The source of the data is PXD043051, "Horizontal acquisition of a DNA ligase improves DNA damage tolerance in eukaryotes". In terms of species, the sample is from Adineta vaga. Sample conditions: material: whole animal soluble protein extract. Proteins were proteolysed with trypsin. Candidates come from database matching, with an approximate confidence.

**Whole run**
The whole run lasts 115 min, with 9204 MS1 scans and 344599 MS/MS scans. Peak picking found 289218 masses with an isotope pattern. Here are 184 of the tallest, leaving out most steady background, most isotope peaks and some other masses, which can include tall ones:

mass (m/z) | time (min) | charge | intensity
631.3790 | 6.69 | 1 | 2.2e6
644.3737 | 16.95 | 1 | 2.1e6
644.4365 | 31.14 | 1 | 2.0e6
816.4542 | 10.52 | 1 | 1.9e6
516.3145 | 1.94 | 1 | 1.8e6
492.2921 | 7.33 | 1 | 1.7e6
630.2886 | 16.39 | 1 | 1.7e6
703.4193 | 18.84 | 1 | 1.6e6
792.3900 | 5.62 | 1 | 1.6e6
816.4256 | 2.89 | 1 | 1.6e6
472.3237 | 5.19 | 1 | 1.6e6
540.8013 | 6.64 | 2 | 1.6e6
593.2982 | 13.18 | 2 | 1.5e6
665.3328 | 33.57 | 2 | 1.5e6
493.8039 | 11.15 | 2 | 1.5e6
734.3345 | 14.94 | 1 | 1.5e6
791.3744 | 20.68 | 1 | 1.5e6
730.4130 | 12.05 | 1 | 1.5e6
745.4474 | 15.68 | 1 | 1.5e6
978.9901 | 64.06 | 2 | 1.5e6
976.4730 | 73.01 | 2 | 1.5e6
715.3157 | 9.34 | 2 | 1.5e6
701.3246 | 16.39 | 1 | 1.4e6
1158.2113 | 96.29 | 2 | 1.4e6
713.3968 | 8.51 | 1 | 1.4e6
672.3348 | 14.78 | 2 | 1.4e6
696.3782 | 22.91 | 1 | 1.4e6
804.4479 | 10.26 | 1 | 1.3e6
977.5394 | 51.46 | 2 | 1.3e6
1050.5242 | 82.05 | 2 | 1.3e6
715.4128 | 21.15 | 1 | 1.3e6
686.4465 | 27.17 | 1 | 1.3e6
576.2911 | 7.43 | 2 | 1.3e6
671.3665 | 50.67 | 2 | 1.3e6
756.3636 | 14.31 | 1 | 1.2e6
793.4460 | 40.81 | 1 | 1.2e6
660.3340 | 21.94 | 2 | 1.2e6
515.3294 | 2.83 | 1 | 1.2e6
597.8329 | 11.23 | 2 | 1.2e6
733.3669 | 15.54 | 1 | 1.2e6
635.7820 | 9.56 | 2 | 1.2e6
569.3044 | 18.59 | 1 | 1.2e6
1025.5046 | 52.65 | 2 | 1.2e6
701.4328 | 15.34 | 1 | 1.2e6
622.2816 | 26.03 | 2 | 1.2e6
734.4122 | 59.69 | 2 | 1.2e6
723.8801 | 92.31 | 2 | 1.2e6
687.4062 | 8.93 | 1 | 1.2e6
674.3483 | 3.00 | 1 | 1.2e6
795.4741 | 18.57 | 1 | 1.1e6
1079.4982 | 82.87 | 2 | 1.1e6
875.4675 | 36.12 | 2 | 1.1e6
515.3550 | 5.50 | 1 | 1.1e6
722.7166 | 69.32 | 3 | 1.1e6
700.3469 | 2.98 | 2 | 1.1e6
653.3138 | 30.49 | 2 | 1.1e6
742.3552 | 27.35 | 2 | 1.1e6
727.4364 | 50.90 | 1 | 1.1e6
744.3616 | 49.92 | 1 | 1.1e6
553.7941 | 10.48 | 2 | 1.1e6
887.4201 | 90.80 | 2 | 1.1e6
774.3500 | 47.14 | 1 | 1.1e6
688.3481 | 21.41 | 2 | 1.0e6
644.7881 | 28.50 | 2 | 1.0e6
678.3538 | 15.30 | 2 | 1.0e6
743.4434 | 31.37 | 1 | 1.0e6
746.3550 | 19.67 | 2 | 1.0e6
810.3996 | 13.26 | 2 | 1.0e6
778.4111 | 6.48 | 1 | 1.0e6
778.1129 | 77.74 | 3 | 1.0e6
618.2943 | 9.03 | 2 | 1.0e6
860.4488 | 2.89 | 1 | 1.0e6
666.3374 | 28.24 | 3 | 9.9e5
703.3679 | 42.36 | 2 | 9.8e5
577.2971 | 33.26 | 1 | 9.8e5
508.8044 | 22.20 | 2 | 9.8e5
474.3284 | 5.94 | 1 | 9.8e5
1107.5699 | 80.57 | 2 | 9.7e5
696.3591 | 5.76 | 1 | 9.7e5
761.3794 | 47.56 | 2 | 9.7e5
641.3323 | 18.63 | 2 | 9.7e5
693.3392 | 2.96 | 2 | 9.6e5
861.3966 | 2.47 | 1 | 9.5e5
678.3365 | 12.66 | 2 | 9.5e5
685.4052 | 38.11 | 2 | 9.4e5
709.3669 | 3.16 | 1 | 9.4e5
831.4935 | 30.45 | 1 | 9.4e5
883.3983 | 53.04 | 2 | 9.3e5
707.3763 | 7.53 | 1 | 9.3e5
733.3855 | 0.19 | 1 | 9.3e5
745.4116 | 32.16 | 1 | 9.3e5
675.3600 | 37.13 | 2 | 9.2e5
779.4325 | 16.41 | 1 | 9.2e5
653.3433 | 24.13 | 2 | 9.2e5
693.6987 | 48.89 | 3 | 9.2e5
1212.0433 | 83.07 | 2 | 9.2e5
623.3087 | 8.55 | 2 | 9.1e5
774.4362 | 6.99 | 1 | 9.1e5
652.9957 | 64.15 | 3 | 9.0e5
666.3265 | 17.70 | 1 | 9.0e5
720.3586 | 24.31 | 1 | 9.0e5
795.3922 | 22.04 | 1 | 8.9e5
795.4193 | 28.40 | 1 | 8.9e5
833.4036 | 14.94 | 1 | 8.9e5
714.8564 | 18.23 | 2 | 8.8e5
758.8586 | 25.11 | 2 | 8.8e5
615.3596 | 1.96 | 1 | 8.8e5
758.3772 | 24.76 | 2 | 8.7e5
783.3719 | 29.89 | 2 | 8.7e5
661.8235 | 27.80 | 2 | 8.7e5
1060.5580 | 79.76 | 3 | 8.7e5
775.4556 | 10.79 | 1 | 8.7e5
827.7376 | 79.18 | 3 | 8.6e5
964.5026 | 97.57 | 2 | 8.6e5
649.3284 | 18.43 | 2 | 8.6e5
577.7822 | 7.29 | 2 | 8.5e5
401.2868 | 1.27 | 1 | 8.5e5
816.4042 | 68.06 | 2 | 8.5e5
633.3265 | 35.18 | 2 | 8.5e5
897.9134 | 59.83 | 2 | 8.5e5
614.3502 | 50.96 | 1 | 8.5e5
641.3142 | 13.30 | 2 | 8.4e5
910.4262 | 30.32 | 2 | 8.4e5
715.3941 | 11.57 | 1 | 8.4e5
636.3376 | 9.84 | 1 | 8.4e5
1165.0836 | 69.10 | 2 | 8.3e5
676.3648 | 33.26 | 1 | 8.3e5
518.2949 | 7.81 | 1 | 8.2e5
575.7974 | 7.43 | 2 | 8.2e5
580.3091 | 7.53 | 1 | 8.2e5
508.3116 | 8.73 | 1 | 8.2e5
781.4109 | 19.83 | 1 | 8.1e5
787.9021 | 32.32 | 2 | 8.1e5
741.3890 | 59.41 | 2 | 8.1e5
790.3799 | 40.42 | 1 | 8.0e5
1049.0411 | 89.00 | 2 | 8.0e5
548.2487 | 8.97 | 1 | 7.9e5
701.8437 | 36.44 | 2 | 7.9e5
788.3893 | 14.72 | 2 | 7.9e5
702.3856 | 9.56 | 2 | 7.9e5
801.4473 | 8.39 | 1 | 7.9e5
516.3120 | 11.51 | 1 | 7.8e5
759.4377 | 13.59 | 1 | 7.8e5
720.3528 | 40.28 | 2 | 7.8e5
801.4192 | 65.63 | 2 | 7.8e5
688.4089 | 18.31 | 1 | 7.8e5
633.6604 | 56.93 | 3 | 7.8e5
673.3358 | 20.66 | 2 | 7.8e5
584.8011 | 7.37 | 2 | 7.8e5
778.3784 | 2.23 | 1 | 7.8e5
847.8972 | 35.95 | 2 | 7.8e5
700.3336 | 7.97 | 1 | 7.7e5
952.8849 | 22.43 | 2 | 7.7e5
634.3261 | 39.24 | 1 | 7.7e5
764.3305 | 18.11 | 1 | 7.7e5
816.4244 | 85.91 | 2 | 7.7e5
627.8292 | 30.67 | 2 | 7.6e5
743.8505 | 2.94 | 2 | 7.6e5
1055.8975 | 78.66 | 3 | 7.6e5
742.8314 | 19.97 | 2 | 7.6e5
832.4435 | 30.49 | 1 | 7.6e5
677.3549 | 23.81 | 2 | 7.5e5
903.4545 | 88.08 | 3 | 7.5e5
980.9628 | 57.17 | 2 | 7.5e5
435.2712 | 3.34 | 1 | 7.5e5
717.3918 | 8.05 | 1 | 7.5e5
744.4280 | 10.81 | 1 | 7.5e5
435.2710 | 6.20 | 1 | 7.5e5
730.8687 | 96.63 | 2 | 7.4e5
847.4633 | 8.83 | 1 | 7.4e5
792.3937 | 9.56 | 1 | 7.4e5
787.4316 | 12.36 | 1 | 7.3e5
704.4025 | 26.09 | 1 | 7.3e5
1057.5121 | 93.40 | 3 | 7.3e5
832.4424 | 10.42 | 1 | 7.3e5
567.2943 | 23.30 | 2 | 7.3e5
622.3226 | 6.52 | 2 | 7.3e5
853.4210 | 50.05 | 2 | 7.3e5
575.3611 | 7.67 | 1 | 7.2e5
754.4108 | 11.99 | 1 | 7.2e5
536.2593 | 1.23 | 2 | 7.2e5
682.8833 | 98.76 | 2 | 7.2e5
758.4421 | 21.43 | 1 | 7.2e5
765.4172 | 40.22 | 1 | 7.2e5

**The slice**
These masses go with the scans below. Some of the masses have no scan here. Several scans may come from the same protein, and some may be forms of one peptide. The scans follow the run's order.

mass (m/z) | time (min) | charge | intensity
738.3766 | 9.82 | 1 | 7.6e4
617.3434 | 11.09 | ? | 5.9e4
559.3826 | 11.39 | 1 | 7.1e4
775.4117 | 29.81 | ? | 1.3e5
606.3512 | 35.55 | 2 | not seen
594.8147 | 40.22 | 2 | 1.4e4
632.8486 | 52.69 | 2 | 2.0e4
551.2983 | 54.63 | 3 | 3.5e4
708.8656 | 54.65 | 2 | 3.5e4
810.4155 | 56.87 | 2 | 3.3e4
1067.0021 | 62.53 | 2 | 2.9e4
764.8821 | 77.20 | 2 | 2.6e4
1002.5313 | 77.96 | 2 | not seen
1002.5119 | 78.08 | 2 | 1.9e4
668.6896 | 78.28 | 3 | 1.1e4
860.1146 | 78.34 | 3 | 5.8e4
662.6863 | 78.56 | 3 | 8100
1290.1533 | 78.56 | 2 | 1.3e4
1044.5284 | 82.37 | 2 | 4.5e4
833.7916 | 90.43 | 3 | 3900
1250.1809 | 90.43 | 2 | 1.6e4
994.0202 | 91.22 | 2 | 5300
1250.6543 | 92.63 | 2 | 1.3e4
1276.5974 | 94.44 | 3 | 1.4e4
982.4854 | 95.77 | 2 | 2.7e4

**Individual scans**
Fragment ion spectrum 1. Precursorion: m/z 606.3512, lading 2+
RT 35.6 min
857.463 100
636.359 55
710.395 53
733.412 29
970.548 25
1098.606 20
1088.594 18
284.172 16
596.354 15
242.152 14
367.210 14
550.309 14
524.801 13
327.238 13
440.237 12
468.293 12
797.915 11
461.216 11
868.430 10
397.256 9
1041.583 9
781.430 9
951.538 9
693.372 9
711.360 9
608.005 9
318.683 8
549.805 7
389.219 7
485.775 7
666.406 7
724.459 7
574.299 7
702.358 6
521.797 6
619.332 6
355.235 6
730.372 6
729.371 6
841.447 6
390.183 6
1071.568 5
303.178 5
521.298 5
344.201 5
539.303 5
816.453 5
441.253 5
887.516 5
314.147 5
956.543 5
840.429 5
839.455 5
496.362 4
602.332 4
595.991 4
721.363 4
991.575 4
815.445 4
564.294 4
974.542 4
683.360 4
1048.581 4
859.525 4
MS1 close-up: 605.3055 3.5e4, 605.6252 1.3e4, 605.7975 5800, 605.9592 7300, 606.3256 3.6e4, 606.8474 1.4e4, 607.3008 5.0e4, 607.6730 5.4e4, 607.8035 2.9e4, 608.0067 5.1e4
Annotation:
mz,ion
857.463,y7
710.395,y6
970.548,y8
1098.606,y10
284.172,y2
596.354,y5
242.152,b3
327.238,a4
468.293,y4
461.216,internal FNQA
397.256,y3
1041.583,y9
693.372,y6-NH3
549.805,y10++
389.219,internal GAIF
485.775,y8++
521.797,y9++ isotope
355.235,b4
521.298,y9++
314.147,internal NQA
840.429,y7-NH3
815.445,b8
Rank 1: LGAIFNQAIHK, near certain
From: Splicing factor 3B subunit 3 (EDS130_LOCUS5454, A0A813TTW7, Adineta ricciae)

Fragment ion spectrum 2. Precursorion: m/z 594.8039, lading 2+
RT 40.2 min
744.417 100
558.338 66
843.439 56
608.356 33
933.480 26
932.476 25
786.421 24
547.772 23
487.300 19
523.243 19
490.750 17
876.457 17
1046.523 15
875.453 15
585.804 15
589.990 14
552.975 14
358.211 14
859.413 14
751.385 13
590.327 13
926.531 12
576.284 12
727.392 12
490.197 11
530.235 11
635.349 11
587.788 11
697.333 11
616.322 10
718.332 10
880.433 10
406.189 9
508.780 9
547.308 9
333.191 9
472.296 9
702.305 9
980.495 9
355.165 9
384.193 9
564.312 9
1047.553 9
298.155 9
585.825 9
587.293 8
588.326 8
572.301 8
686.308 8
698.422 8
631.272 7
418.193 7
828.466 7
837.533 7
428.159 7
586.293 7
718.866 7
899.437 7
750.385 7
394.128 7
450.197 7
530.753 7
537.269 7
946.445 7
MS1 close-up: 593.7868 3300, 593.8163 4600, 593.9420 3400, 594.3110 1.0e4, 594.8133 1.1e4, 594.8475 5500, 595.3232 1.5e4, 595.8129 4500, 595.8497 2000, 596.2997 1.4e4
Annotation:
mz,ion
744.417,y6
558.338,y5
933.480,y8 isotope
932.476,y8
487.300,y4
876.457,y7 isotope
1046.523,y9
875.453,y7
727.392,y6-NH3
702.305,b7
631.272,b6
428.159,b5-NH3
586.293,precursor-NH3++
Rank 1: AANGMWAAQLR, near certain
From: a variant or close relative of Splicing factor 3B subunit 3 (EDS130_LOCUS5454, A0A813TTW7, Adineta ricciae)

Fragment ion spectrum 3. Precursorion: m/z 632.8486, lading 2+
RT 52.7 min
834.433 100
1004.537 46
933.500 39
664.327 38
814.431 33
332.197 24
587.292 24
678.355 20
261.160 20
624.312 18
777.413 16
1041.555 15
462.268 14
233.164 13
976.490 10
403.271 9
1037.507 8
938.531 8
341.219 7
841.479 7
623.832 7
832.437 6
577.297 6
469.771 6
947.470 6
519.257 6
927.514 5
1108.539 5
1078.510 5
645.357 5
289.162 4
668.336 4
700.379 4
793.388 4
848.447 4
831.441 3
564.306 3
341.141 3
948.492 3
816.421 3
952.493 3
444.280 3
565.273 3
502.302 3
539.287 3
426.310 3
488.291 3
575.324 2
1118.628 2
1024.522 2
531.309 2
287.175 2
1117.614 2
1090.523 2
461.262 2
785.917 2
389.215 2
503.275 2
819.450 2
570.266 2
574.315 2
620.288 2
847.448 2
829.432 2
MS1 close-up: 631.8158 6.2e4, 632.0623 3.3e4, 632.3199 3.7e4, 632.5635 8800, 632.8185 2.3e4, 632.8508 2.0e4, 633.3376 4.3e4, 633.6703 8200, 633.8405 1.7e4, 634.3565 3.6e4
Annotation:
mz,ion
834.433,y8
1004.537,y10
933.500,y9
664.327,y6
332.197,b3
261.160,b2
777.413,y7
462.268,y4
233.164,a2
341.219,internal LAVG
577.297,y5
816.421,y8-H2O
488.291,b5
1117.614,y11
Rank 1: FLAVGLSDSTVR, near certain
From: Splicing factor 3B subunit 3 (EDS130_LOCUS5454, A0A813TTW7, Adineta ricciae)
Apparently also in the isolation window: RAPFDLFENR/2 at m/z 632.83, with y2 289.162, y4 565.273, b5 587.292, y5 678.355, b6 700.379, y6 793.388, b7 847.448, b8 976.490, y8 1037.507, y9 1108.539

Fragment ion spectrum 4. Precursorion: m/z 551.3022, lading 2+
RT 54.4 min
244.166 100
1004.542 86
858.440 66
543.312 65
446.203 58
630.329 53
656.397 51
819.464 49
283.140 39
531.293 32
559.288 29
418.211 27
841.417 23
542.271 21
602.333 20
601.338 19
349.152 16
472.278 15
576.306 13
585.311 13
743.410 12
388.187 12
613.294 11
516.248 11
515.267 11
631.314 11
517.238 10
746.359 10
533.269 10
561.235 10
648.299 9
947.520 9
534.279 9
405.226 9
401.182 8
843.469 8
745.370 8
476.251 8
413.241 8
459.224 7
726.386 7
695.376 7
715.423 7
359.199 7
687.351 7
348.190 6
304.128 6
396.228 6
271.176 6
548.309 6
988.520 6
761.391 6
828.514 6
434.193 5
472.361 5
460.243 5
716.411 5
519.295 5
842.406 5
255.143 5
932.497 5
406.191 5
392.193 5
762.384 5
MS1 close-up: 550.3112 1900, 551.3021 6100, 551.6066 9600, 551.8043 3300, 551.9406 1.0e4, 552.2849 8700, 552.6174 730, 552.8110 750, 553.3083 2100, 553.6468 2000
Annotation:
mz,ion
244.166,y2
1004.542,y9
858.440,b8
543.312,y5
446.203,b4
630.329,b6
656.397,y6
819.464,y7
283.140,b3
531.293,a5
559.288,b5
418.211,a4
841.417,b8-NH3
602.333,a6
349.152,internal GQY
472.278,y4
743.410,b7
613.294,b6-NH3
947.520,y8
476.251,internal QYLA
413.241,internal LAID
726.386,b7-NH3
359.199,y3
348.190,internal YLA
255.143,a3
Rank 1: PGQYLAIDPK, near certain
From: a variant or close relative of Splicing factor 3B subunit 3 (EDS130_LOCUS5454, A0A813TTW7, Adineta ricciae)

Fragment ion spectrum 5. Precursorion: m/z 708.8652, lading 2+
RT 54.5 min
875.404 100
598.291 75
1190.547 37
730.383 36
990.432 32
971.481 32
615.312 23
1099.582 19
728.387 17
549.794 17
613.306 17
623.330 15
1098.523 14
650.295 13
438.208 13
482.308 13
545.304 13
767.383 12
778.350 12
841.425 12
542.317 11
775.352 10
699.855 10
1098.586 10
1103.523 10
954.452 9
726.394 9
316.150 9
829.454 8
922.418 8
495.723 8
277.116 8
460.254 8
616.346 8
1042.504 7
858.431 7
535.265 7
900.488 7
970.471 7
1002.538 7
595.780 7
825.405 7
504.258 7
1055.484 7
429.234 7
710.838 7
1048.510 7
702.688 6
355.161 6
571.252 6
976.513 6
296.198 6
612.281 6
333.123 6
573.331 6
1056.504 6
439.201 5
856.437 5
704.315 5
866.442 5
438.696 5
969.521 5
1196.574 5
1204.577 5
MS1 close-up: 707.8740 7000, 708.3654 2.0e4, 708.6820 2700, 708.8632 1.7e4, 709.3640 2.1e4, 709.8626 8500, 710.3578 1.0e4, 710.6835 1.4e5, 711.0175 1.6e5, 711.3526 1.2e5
Annotation:
mz,ion
875.404,y7
1190.547,y10
990.432,y8
650.295,y5
438.208,y7++
778.350,y6
542.317,b5
699.855,precursor-H2O++
1103.523,y9
316.150,internal SLD
495.723,y8++
1042.504,b9
535.265,y4
595.780,y10++
429.234,internal ISLD
296.198,b3-H2O
Rank 1: IISLDPQDC(+57.02)LSR, near certain
From: Splicing factor 3B subunit 3 (EDS130_LOCUS5454, A0A813TTW7, Adineta ricciae)

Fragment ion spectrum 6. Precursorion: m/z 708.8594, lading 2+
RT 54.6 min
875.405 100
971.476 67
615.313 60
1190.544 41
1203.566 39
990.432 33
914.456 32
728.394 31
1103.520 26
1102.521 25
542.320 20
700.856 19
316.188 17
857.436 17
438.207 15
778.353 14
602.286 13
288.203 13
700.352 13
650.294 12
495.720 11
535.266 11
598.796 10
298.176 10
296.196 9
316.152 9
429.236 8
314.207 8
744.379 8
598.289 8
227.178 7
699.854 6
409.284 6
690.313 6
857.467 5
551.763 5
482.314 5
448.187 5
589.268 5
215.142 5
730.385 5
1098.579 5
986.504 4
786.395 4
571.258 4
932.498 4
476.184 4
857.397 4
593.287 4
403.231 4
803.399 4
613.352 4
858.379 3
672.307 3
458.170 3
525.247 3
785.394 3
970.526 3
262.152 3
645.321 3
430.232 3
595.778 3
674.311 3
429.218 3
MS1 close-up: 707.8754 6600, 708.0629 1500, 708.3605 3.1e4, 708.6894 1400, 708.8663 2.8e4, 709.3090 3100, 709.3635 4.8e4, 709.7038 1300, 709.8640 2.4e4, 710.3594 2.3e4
The same precursor as scan 5 and at about the same time. Recurring here: scan 5's y6, y7, y7++, y8, y8++, y9, y10 and y10++.
Annotation:
mz,ion
875.405,y7
1190.544,y10
990.432,y8
1103.520,y9
542.320,b5
700.856,precursor-NH3++ isotope
438.207,y7++
778.353,y6
700.352,precursor-NH3++
650.294,y5
495.720,y8++
535.266,y4
296.196,b3-H2O
316.152,internal SLD
429.236,internal ISLD
314.207,b3
227.178,b2
699.854,precursor-H2O++
409.284,b4-H2O
476.184,internal DC(+57.02)LS
857.397,y7-H2O
858.379,y7-NH3
262.152,y2
595.778,y10++
Rank 1: IISLDPQDC(+57.02)LSR, near certain
From: Splicing factor 3B subunit 3 (EDS130_LOCUS5454, A0A813TTW7, Adineta ricciae)

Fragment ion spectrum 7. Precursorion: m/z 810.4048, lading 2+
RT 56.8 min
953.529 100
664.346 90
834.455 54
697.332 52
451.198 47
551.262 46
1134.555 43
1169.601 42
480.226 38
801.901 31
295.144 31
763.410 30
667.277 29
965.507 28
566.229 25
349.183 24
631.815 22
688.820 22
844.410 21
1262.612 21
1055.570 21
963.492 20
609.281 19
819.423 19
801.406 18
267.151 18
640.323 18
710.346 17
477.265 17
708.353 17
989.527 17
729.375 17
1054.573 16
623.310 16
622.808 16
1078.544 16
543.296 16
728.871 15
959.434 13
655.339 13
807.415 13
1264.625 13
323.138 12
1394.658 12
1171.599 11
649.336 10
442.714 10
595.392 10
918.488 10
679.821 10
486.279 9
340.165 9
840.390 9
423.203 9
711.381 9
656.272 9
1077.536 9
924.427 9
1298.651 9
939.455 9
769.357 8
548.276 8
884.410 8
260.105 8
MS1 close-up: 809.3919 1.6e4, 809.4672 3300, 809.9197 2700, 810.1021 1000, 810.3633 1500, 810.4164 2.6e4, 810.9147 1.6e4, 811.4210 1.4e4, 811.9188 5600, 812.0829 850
Annotation:
mz,ion
664.346,y6
834.455,y8
697.332,y13++
551.262,y5
1134.555,y11
480.226,y4
801.901,precursor-NH3++
763.410,y7
349.183,y3
631.815,y12++
688.820,y13-NH3++
1262.612,y12
963.492,y9
801.406,precursor-H2O++
640.323,b6-NH3
623.310,y12-H2O++ isotope
622.808,y12-H2O++
543.296,b5
486.279,b4
840.390,b8-NH3
1077.536,y10
939.455,b9-NH3
769.357,b7-NH3
260.105,internal MQ
Rank 1: ILMQGNEAVLAMSSR, very likely
From: Splicing factor 3B subunit 3 (EDS130_LOCUS5454, A0A813TTW7, Adineta ricciae)

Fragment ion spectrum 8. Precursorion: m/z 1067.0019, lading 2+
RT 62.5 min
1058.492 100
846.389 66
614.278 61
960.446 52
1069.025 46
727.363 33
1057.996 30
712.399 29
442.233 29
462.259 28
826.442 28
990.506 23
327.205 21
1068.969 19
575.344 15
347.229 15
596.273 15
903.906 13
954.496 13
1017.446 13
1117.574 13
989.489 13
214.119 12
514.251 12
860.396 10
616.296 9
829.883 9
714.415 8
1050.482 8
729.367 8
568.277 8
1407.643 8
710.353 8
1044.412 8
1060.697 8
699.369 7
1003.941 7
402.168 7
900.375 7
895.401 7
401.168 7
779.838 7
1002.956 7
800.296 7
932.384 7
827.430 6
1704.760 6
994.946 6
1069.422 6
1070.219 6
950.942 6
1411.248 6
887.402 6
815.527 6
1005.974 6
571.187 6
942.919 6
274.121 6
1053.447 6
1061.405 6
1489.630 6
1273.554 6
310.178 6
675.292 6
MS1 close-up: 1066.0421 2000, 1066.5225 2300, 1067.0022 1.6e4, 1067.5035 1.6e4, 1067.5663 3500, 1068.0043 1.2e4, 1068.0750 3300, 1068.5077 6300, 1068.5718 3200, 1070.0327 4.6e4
Annotation: no assignments
Rank 1: no confident match

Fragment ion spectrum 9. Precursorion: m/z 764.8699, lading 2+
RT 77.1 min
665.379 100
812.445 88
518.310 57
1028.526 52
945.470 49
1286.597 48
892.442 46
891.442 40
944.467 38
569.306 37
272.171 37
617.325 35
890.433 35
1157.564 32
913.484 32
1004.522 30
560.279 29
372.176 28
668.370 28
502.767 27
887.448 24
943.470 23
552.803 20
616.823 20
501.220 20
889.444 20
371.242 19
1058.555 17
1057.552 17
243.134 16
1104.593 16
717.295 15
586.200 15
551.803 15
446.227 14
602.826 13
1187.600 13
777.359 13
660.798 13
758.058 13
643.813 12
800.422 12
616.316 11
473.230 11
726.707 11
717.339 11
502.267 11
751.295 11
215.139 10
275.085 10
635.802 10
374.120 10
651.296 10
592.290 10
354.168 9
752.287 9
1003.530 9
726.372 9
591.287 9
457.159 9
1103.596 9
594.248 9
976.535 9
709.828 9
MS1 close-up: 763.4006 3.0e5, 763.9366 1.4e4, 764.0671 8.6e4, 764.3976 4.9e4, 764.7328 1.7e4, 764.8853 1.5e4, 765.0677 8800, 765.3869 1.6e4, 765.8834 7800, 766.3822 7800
Annotation:
mz,ion
665.379,y5
812.445,y6
518.310,y4
1028.526,y8
1286.597,y10
272.171,y2
1157.564,y9
913.484,y7
372.176,b3
501.220,b4
371.242,y3
243.134,b2
717.295,b6
643.813,y10++
215.139,a2
374.120,internal EED
354.168,b3-H2O
Rank 1: LEEEDTFFFVPR, near certain
From: Splicing factor 3B subunit 3 (EDS130_LOCUS5454, A0A813TTW7, Adineta ricciae)

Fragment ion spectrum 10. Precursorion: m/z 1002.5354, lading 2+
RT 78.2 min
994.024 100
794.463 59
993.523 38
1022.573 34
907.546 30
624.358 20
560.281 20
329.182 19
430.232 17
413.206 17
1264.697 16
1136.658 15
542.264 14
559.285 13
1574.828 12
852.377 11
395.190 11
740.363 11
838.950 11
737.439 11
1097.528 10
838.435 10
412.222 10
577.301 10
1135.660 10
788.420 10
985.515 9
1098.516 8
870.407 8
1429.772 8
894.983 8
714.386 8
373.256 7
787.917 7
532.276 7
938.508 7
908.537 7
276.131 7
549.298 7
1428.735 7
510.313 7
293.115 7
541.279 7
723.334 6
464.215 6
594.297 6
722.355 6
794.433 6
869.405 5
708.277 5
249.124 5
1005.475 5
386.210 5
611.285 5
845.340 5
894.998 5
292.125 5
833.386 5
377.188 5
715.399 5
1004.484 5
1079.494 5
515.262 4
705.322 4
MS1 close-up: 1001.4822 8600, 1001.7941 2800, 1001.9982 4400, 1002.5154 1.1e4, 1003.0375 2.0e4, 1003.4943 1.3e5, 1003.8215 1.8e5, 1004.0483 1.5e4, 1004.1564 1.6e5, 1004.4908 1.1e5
Annotation:
mz,ion
994.024,precursor-NH3++
794.463,y7
993.523,precursor-H2O++
1022.573,y9
907.546,y8
624.358,y5
560.281,b5-NH3
329.182,b3
430.232,b4
413.206,b4-NH3
1264.697,y11
559.285,b5-H2O
1574.828,y13
852.377,b7-NH3
740.363,b6
737.439,y6
1097.528,b9
838.435,y14++
412.222,b4-H2O
577.301,b5
1135.660,y10
788.420,y13++ isotope
894.983,y15++
714.386,y12++
373.256,y3
787.917,y13++
938.508,y16++
510.313,y4
293.115,internal YE
723.334,b6-NH3
722.355,b6-H2O
869.405,b7
249.124,internal TF
1079.494,b9-H2O
Rank 1: QSLTFYELDLGLNHVVR, near certain
From: Splicing factor 3B subunit 3 (EDS130_LOCUS5454, A0A813TTW7, Adineta ricciae)

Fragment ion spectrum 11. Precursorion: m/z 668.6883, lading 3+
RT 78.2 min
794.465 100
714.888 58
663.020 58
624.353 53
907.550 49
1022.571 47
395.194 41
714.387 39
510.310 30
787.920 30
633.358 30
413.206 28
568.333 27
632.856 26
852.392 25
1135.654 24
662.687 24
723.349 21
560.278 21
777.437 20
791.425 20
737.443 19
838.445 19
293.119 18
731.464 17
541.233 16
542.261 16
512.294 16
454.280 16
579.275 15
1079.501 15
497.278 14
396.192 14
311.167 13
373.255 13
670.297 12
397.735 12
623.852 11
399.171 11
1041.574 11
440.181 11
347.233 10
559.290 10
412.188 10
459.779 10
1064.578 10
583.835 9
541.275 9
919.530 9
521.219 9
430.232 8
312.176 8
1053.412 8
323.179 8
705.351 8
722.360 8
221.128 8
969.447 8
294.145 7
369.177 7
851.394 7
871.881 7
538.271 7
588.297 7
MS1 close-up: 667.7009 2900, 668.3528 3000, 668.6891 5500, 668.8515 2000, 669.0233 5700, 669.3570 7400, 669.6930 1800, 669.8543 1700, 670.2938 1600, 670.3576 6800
Same neutral mass as scan 10, in a different charge state and at about the same time. Shared peaks include that scan's y6, y7, y8, y9, y10, y12++, y13++ and y14++.
Annotation:
mz,ion
794.465,y7
714.888,y12++ isotope
663.020,precursor-NH3+++
624.353,y5
907.550,y8
1022.571,y9
714.387,y12++
510.310,y4
787.920,y13++
633.358,y11++ isotope
413.206,b4-NH3
568.333,y10++
632.856,y11++
1135.654,y10
662.687,precursor-H2O+++
560.278,b5-NH3
777.437,y7-NH3
737.443,y6
838.445,y14++
541.233,internal TFYE
454.280,y8++
1079.501,b9-H2O
373.255,y3
397.735,y7++
623.852,y11-H2O++
440.181,internal FYE
559.290,b5-H2O
412.188,internal TFY
430.232,b4
722.360,b6-H2O
851.394,b7-H2O
Rank 1: QSLTFYELDLGLNHVVR, near certain
From: Splicing factor 3B subunit 3 (EDS130_LOCUS5454, A0A813TTW7, Adineta ricciae)

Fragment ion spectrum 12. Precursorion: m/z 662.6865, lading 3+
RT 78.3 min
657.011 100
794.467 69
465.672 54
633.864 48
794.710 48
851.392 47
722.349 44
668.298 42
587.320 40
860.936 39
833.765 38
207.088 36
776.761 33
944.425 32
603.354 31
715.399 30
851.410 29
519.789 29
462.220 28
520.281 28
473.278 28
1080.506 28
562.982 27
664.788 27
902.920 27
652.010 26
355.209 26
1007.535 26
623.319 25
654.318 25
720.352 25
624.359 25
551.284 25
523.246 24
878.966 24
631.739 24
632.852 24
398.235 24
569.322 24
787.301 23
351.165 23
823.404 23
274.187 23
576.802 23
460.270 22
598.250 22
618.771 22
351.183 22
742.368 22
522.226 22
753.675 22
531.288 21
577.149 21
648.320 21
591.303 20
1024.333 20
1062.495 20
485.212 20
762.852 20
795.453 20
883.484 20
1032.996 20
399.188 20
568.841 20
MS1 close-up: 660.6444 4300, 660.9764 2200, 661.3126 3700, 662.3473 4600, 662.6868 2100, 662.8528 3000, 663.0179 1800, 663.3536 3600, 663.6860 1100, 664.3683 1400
Annotation: no assignments
Rank 1: no peptide assigned

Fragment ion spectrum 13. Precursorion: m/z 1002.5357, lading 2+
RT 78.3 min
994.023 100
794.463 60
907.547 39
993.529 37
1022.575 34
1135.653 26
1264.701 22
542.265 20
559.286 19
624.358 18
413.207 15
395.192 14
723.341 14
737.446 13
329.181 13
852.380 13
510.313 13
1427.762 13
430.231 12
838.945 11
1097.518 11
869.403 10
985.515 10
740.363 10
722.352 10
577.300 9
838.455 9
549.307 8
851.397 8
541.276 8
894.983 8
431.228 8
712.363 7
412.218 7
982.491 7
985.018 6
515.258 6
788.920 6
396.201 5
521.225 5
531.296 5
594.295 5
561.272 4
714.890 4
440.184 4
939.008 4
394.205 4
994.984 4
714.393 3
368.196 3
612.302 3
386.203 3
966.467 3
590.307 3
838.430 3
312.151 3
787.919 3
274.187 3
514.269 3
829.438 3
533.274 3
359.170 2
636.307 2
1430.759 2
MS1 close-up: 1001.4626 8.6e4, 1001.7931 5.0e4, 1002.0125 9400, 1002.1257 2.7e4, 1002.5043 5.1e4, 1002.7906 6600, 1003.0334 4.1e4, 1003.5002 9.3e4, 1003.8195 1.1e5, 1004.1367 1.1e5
The same precursor as scan 10 and at about the same time. The peaks in common include that scan's y7, y8, y9, y10, y11, y12++, y13++ and y15++.
Annotation:
mz,ion
994.023,precursor-NH3++
794.463,y7
907.547,y8
993.529,precursor-H2O++
1022.575,y9
1135.653,y10
1264.701,y11
559.286,b5-H2O
624.358,y5
413.207,b4-NH3
723.341,b6-NH3
737.446,y6
329.181,b3
852.380,b7-NH3
510.313,y4
1427.762,y12
430.231,b4
1097.518,b9
869.403,b7
740.363,b6
722.352,b6-H2O
577.300,b5
838.455,y14++
549.307,a5
851.397,b7-H2O
894.983,y15++
712.363,a6
412.218,b4-H2O
982.491,b8
521.225,internal YELD
714.890,y12++ isotope
440.184,internal FYE
714.393,y12++
312.151,b3-NH3
787.919,y13++
274.187,y2
829.438,y14-H2O++
Rank 1: QSLTFYELDLGLNHVVR, near certain
From: Splicing factor 3B subunit 3 (EDS130_LOCUS5454, A0A813TTW7, Adineta ricciae)

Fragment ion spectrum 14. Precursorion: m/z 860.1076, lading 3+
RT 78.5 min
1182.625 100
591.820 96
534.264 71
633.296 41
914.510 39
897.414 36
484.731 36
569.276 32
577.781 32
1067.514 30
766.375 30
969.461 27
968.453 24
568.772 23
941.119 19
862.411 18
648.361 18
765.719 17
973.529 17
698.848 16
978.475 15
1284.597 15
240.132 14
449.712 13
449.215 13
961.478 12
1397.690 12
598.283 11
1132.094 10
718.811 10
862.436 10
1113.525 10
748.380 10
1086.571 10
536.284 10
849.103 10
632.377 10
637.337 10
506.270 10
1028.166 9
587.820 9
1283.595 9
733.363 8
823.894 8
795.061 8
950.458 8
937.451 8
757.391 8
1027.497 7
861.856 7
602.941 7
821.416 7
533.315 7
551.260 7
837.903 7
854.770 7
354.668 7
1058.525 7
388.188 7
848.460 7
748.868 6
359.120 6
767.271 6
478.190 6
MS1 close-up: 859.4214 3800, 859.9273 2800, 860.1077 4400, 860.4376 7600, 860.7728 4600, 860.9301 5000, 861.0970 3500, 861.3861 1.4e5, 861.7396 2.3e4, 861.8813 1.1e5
Annotation:
mz,ion
1182.625,y11
591.820,y11++
534.264,b10++
633.296,b12-H2O++
914.510,y8
897.414,b8
484.731,b9++
577.781,b11++
1067.514,b10
766.375,b7
969.461,b9 isotope
968.453,b9
568.772,b11-H2O++
648.361,y12++
698.848,b13++
449.712,b8++ isotope
449.215,b8++
536.284,b5
632.377,y5
637.337,b6
506.270,y9-NH3++
1283.595,b12
823.894,b16-H2O++
533.315,y4
551.260,internal PGNPNA
Rank 1: HGLEVTEMAVSELPGNPNAVWTVK, near certain
From: Splicing factor 3B subunit 3 (EDS130_LOCUS5454, A0A813TTW7, Adineta ricciae)

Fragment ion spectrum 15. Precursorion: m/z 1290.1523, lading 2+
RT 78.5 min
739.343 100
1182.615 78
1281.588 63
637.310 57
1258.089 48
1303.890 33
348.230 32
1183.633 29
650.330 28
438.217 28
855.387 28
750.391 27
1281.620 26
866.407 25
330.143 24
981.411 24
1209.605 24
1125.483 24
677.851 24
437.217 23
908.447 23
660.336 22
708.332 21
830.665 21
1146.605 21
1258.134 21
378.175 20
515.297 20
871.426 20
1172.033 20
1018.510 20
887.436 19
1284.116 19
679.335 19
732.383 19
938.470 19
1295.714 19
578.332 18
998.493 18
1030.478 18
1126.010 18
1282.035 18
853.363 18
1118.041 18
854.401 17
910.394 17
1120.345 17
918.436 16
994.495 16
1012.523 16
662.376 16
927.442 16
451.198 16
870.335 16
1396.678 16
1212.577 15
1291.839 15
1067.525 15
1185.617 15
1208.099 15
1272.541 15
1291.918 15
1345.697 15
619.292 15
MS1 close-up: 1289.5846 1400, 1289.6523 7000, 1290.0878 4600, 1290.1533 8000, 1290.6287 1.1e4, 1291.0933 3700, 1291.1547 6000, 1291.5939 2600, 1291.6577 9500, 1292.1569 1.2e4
Annotation:
mz,ion
1182.615,y11
437.217,b4
515.297,y4-H2O
1295.714,y12
1396.678,b13
1067.525,b10
1208.099,b23-NH3++
Rank 1: HGLEVTEMAVSELPGNPNAVWTVK picked at isotope +1, toss-up
From: Splicing factor 3B subunit 3 (EDS130_LOCUS5454, A0A813TTW7, Adineta ricciae), if the peptide is right

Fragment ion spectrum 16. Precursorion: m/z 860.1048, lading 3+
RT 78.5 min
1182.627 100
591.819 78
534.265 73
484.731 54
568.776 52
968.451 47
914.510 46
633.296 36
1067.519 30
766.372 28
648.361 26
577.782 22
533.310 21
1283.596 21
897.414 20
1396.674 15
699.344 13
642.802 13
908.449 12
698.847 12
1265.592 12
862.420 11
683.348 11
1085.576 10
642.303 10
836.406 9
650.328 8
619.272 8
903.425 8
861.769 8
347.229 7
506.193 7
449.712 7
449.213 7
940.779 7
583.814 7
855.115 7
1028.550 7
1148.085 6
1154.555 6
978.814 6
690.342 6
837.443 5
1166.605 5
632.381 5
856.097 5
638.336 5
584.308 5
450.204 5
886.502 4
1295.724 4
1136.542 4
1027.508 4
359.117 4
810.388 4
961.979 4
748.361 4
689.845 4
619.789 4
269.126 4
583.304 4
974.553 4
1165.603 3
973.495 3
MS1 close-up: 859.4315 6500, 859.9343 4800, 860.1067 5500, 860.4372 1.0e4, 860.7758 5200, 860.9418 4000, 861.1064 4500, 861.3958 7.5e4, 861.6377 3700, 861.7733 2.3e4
Same precursor as scan 14 and at about the same time. Recurring here: scan 14's b12, b13++, y4, y5, y8, y11, y11++ and y12++.
Annotation:
mz,ion
1182.627,y11
591.819,y11++
534.265,b10++
484.731,b9++
568.776,b11-H2O++
968.451,b9
914.510,y8
633.296,b12-H2O++
1067.519,b10
766.372,b7
648.361,y12++
577.782,b11++
533.310,y4
1283.596,b12
897.414,b8
1396.674,b13
699.344,b13++ isotope
642.802,b12++ isotope
698.847,b13++
1265.592,b12-H2O
1085.576,y10
642.303,b12++
347.229,y3
449.712,b8++ isotope
449.213,b8++
1028.550,y9
1154.555,b11
690.342,b13-H2O++ isotope
632.381,y5
1295.724,y12
1136.542,b11-H2O
748.361,b7-H2O
689.845,b13-H2O++
269.126,internal PGN
583.304,y11-NH3++
1165.603,y11-NH3
Rank 1: HGLEVTEMAVSELPGNPNAVWTVK, near certain
From: Splicing factor 3B subunit 3 (EDS130_LOCUS5454, A0A813TTW7, Adineta ricciae)

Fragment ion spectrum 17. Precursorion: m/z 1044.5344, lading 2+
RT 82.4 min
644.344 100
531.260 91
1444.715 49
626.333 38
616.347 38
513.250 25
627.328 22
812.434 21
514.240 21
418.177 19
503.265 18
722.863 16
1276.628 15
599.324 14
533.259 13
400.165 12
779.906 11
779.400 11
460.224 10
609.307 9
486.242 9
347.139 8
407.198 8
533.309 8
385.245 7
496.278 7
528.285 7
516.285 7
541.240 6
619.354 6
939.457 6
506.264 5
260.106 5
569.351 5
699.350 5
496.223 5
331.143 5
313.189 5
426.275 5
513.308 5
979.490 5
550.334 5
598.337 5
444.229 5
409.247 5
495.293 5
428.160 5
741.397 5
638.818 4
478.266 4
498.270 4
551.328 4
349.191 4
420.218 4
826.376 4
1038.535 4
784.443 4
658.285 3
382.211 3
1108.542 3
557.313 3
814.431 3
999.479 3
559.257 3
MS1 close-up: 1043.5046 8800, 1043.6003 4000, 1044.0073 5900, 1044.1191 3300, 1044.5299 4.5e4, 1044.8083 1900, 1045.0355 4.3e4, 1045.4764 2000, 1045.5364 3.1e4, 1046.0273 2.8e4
Annotation:
mz,ion
644.344,b6
531.260,b5
1444.715,y13
626.333,b6-H2O
616.347,a6
513.250,b5-H2O
812.434,b8
418.177,internal SMQA
503.265,a5
722.863,y13++
1276.628,y11
779.906,y14++ isotope
779.400,y14++
460.224,b4
347.139,internal SMQ
407.198,y3
619.354,y5
506.264,y4
260.106,internal MQ
331.143,internal MQA
313.189,internal QAL
979.490,y8
444.229,internal MQAL
741.397,b7
638.818,y11++
784.443,a8
658.285,internal PAESLC(+57.02)
1108.542,y9
Rank 1: LSMQALPAPAESLC(+57.02)IVEMK, near certain
From: a variant or close relative of Splicing factor 3B subunit 3 (EDS130_LOCUS5454, A0A813TTW7, Adineta ricciae)

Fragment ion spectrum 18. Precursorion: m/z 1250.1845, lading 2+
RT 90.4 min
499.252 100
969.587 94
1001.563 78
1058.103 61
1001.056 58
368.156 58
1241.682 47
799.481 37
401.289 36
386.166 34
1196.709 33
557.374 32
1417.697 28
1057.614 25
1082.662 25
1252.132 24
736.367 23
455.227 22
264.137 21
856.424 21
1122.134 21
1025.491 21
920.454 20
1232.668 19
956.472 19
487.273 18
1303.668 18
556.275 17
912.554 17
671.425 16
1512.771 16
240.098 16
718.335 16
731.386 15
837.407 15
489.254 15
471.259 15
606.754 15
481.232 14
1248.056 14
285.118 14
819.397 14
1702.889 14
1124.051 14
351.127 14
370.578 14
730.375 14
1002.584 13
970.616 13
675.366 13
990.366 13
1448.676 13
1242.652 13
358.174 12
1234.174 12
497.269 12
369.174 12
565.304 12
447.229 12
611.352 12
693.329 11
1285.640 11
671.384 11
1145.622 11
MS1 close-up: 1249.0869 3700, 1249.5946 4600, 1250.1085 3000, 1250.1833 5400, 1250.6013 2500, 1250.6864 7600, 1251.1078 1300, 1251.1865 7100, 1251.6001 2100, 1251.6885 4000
Annotation:
mz,ion
499.252,b4
969.587,y9
1001.563,y19++ isotope
1001.056,y19++
368.156,b3-H2O
1241.682,precursor-NH3++
799.481,y7
401.289,y3
386.166,b3
1196.709,y11
557.374,y5
1417.697,b13
1057.614,y20++
1082.662,y10
736.367,b7-H2O
1025.491,b10-H2O
956.472,b9
1303.668,b12
556.275,b5
912.554,y8
671.425,y6
1512.771,b14-H2O
240.098,b2-H2O
837.407,b8-H2O
471.259,a4
481.232,b4-H2O
358.174,a3
1285.640,b12-H2O
Rank 1: EQQIGPTTTSFLNIGLQNGVLLR, near certain
From: Splicing factor 3B subunit 3 (EDS130_LOCUS5454, A0A813TTW7, Adineta ricciae)

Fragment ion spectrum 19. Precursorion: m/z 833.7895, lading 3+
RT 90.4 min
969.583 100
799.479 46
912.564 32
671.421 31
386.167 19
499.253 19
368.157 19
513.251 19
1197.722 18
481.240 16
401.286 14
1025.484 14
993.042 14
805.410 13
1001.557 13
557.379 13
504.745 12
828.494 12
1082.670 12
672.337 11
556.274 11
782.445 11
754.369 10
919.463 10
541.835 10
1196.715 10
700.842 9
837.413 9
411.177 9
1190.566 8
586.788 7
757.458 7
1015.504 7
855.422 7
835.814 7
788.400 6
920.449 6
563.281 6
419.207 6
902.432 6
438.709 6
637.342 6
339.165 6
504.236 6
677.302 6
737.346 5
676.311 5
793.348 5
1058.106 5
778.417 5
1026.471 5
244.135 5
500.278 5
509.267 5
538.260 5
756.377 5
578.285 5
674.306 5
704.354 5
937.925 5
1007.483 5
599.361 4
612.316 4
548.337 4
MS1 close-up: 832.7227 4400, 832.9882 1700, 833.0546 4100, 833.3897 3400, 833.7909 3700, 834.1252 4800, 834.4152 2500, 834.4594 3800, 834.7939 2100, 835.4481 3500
The same neutral mass as scan 18, in a different charge state and at about the same time. Recurring here: scan 18's y3, y5, y6, y7, y8, y9, y10 and y11.
Annotation:
mz,ion
969.583,y9
799.479,y7
912.564,y8
671.421,y6
386.167,b3
499.253,b4
368.157,b3-H2O
481.240,b4-H2O
401.286,y3
1025.484,b10-H2O
557.379,y5
1082.670,y10
556.274,b5
782.445,y7-NH3
754.369,b7
541.835,y10++
1196.715,y11
837.413,b8-H2O
1190.566,b11
855.422,b8
737.346,b7-NH3
1026.471,b10-NH3
538.260,b5-H2O
Rank 1: EQQIGPTTTSFLNIGLQNGVLLR, near certain
From: Splicing factor 3B subunit 3 (EDS130_LOCUS5454, A0A813TTW7, Adineta ricciae)

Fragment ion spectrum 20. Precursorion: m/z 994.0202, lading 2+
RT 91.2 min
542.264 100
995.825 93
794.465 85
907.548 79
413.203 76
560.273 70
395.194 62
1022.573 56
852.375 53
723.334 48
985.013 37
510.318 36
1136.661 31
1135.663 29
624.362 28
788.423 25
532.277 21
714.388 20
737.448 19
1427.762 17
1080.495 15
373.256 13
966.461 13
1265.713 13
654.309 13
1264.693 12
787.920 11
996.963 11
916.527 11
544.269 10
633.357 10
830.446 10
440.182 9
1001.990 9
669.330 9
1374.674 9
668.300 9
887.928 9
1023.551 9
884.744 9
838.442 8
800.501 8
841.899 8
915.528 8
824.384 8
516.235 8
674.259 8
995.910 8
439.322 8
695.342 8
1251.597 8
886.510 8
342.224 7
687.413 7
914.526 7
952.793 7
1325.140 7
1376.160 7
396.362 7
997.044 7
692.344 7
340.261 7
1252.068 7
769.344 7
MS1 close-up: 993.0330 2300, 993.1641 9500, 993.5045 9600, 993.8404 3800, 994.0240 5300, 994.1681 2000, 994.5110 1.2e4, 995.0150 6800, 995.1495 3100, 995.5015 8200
Relative to scan 11, this peptide measures about 17.02 Da lighter. Recurring here: that scan's y6, y7, y8, y9, y10, y12++, y13++ and y14++.
Annotation:
mz,ion
542.264,b5-H2O
794.465,y7
907.548,y8
413.203,b4
560.273,b5
395.194,b4-H2O
1022.573,y9
852.375,b7
723.334,b6
985.013,precursor-H2O++
510.318,y4
1136.661,y10 isotope
1135.663,y10
624.362,y5
532.277,a5
714.388,y12++
737.448,y6
1427.762,y12
1080.495,b9
373.256,y3
1264.693,y11
787.920,y13++
440.182,internal FYE
838.442,y14++
824.384,a7
695.342,a6
Rank 1: (-17.03)-QSLTFYELDLGLNHVVR, near certain
From: Splicing factor 3B subunit 3 (EDS130_LOCUS5454, A0A813TTW7, Adineta ricciae)

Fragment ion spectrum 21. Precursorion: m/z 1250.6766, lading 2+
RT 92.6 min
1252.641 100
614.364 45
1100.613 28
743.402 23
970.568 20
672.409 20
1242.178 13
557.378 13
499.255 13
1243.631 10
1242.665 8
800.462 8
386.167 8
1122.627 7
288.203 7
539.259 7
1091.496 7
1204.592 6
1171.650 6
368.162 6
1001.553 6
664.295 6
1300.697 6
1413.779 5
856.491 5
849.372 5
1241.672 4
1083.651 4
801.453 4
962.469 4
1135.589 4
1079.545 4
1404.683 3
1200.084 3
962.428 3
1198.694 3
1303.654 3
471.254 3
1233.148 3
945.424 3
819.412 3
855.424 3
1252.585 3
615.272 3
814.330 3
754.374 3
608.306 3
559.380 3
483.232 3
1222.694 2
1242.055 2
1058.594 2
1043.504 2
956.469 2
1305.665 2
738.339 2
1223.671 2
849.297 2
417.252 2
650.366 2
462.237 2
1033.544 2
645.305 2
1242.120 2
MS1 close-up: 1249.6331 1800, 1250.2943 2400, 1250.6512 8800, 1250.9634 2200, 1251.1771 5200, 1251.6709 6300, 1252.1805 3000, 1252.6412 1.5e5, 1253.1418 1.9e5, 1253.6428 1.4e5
Relative to scan 18, the neutral mass is about 0.98 Da heavier. Shared peaks include scan 18's b3, b4, b9, b12 and y5. Shifted by that mass, divided by the ion's charge: scan 18's y6 to 672.409, y7 to 800.462, y9 to 970.568, y10 to 1083.651, y19++ to 1001.553.
Annotation:
mz,ion
970.568,y9
672.409,y6
557.378,y5
499.255,b4
800.462,y7
386.167,b3
288.203,y2
1001.553,y19++
1241.672,precursor-H2O++
1083.651,y10
1303.654,b12
471.254,a4
855.424,b8
754.374,b7
1043.504,b10
956.469,b9
462.237,internal SFLN
Rank 1: EQQIGPTTTSFLNIGLQN(+0.98)GVLLR, near certain
From: Splicing factor 3B subunit 3 (EDS130_LOCUS5454, A0A813TTW7, Adineta ricciae)

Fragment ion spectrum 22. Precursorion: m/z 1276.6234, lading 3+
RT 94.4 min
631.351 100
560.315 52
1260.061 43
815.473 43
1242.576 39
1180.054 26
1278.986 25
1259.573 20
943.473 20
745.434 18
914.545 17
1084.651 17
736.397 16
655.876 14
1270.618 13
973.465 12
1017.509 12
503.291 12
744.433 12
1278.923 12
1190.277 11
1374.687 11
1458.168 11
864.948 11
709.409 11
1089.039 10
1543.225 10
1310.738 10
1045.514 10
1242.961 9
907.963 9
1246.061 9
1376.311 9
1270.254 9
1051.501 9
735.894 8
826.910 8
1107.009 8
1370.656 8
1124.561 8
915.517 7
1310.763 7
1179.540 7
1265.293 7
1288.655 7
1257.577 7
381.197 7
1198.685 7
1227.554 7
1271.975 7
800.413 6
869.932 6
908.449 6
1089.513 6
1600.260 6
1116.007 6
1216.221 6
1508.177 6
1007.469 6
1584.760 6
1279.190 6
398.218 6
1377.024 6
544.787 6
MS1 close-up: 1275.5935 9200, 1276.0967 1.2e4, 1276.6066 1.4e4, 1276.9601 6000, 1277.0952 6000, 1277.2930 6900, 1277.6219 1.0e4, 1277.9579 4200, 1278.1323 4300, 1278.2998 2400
Annotation:
mz,ion
631.351,y6
560.315,y5
815.473,y8
1259.573,b22++
943.473,y18++
914.545,y9
1084.651,y11
655.876,y13++
1270.618,y24++
503.291,y4
744.433,y7
709.409,b6
1089.039,y21++
1310.738,y13
1045.514,y20++
907.963,y17++
735.894,y14++
1370.656,y26++
1124.561,y22++
1179.540,b21++
1288.655,b11
869.932,b15++
1508.177,y28-NH3++
1007.469,b18++
398.218,b3
Rank 1: FHLTPLSYESLEYASGFASEQC(+57.02)PEGIVAIAGNTLR, near certain
From: Splicing factor 3B subunit 3 (EDS130_LOCUS5454, A0A813TTW7, Adineta ricciae)

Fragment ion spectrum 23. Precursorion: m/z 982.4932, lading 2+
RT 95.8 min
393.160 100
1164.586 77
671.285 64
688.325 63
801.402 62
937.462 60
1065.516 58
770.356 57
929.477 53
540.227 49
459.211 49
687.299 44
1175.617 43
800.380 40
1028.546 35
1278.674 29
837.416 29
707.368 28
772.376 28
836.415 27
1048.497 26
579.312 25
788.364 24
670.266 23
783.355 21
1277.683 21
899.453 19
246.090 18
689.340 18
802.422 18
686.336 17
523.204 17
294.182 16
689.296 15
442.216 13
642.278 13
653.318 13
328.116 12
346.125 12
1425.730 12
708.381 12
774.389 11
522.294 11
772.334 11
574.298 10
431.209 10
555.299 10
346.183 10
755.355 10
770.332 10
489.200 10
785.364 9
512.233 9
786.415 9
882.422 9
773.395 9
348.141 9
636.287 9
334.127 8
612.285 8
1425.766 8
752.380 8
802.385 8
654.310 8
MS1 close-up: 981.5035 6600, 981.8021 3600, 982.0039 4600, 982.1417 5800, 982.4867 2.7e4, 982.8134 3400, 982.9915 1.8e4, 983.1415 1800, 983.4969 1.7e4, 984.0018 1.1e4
Annotation:
mz,ion
393.160,b3
1164.586,y10
937.462,y8
1065.516,y9
540.227,b4
687.299,b5
800.380,b6
837.416,y7 isotope
707.368,y6
836.415,y7
1048.497,y9-NH3
579.312,y5
670.266,b5-NH3
783.355,b6-NH3
1277.683,y11
899.453,b7
246.090,b2
523.204,b4-NH3
294.182,y2
442.216,internal FFF
522.294,y4
555.299,internal FFFL
512.233,a4
786.415,y13++
882.422,b7-NH3
Rank 1: NMFFFLVQTEQGDIFK, near certain
From: a variant or close relative of Splicing factor 3B subunit 3 (EDS130_LOCUS5454, A0A813TTW7, Adineta ricciae)

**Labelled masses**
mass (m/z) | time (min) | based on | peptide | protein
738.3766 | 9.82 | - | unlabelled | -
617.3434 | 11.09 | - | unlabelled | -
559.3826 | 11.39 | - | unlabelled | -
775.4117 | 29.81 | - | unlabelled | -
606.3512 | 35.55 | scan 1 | LGAIFNQAIHK | Splicing factor 3B subunit 3 (A0A813TTW7)
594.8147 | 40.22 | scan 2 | AANGMWAAQLR | a variant or close relative of Splicing factor 3B subunit 3 (A0A813TTW7)
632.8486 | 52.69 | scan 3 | FLAVGLSDSTVR | Splicing factor 3B subunit 3 (A0A813TTW7)
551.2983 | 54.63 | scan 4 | PGQYLAIDPK | a variant or close relative of Splicing factor 3B subunit 3 (A0A813TTW7)
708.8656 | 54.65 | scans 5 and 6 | IISLDPQDC(+57.02)LSR | Splicing factor 3B subunit 3 (A0A813TTW7)
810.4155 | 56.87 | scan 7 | ILMQGNEAVLAMSSR | Splicing factor 3B subunit 3 (A0A813TTW7)
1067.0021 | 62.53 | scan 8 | unlabelled | -
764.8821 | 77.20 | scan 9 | LEEEDTFFFVPR | Splicing factor 3B subunit 3 (A0A813TTW7)
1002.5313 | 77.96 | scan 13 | QSLTFYELDLGLNHVVR | Splicing factor 3B subunit 3 (A0A813TTW7)
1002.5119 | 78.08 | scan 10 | QSLTFYELDLGLNHVVR | Splicing factor 3B subunit 3 (A0A813TTW7)
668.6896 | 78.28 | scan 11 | QSLTFYELDLGLNHVVR | Splicing factor 3B subunit 3 (A0A813TTW7)
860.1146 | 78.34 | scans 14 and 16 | HGLEVTEMAVSELPGNPNAVWTVK | Splicing factor 3B subunit 3 (A0A813TTW7)
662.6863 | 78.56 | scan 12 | unlabelled | -
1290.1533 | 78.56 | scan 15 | HGLEVTEMAVSELPGNPNAVWTVK picked at isotope +1 (uncertain) | Splicing factor 3B subunit 3 (A0A813TTW7), if the peptide is right
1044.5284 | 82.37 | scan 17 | LSMQALPAPAESLC(+57.02)IVEMK | a variant or close relative of Splicing factor 3B subunit 3 (A0A813TTW7)
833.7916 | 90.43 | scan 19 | EQQIGPTTTSFLNIGLQNGVLLR | Splicing factor 3B subunit 3 (A0A813TTW7)
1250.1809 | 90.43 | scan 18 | EQQIGPTTTSFLNIGLQNGVLLR | Splicing factor 3B subunit 3 (A0A813TTW7)
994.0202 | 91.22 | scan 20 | (-17.03)-QSLTFYELDLGLNHVVR | Splicing factor 3B subunit 3 (A0A813TTW7)
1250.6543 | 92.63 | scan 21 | EQQIGPTTTSFLNIGLQN(+0.98)GVLLR | Splicing factor 3B subunit 3 (A0A813TTW7)
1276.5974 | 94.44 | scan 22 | FHLTPLSYESLEYASGFASEQC(+57.02)PEGIVAIAGNTLR | Splicing factor 3B subunit 3 (A0A813TTW7)
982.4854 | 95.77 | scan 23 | NMFFFLVQTEQGDIFK | a variant or close relative of Splicing factor 3B subunit 3 (A0A813TTW7)

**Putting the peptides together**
- Scans 1, 2, 3, 4, 5, 6, 7, 9, 10, 11, 13, 14, 16, 17, 18, 19, 20, 21, 22 and 23: 13 peptides of Splicing factor 3B subunit 3 (EDS130_LOCUS5454, A0A813TTW7, Adineta ricciae) or of its close relatives. Scan 15 may belong here too.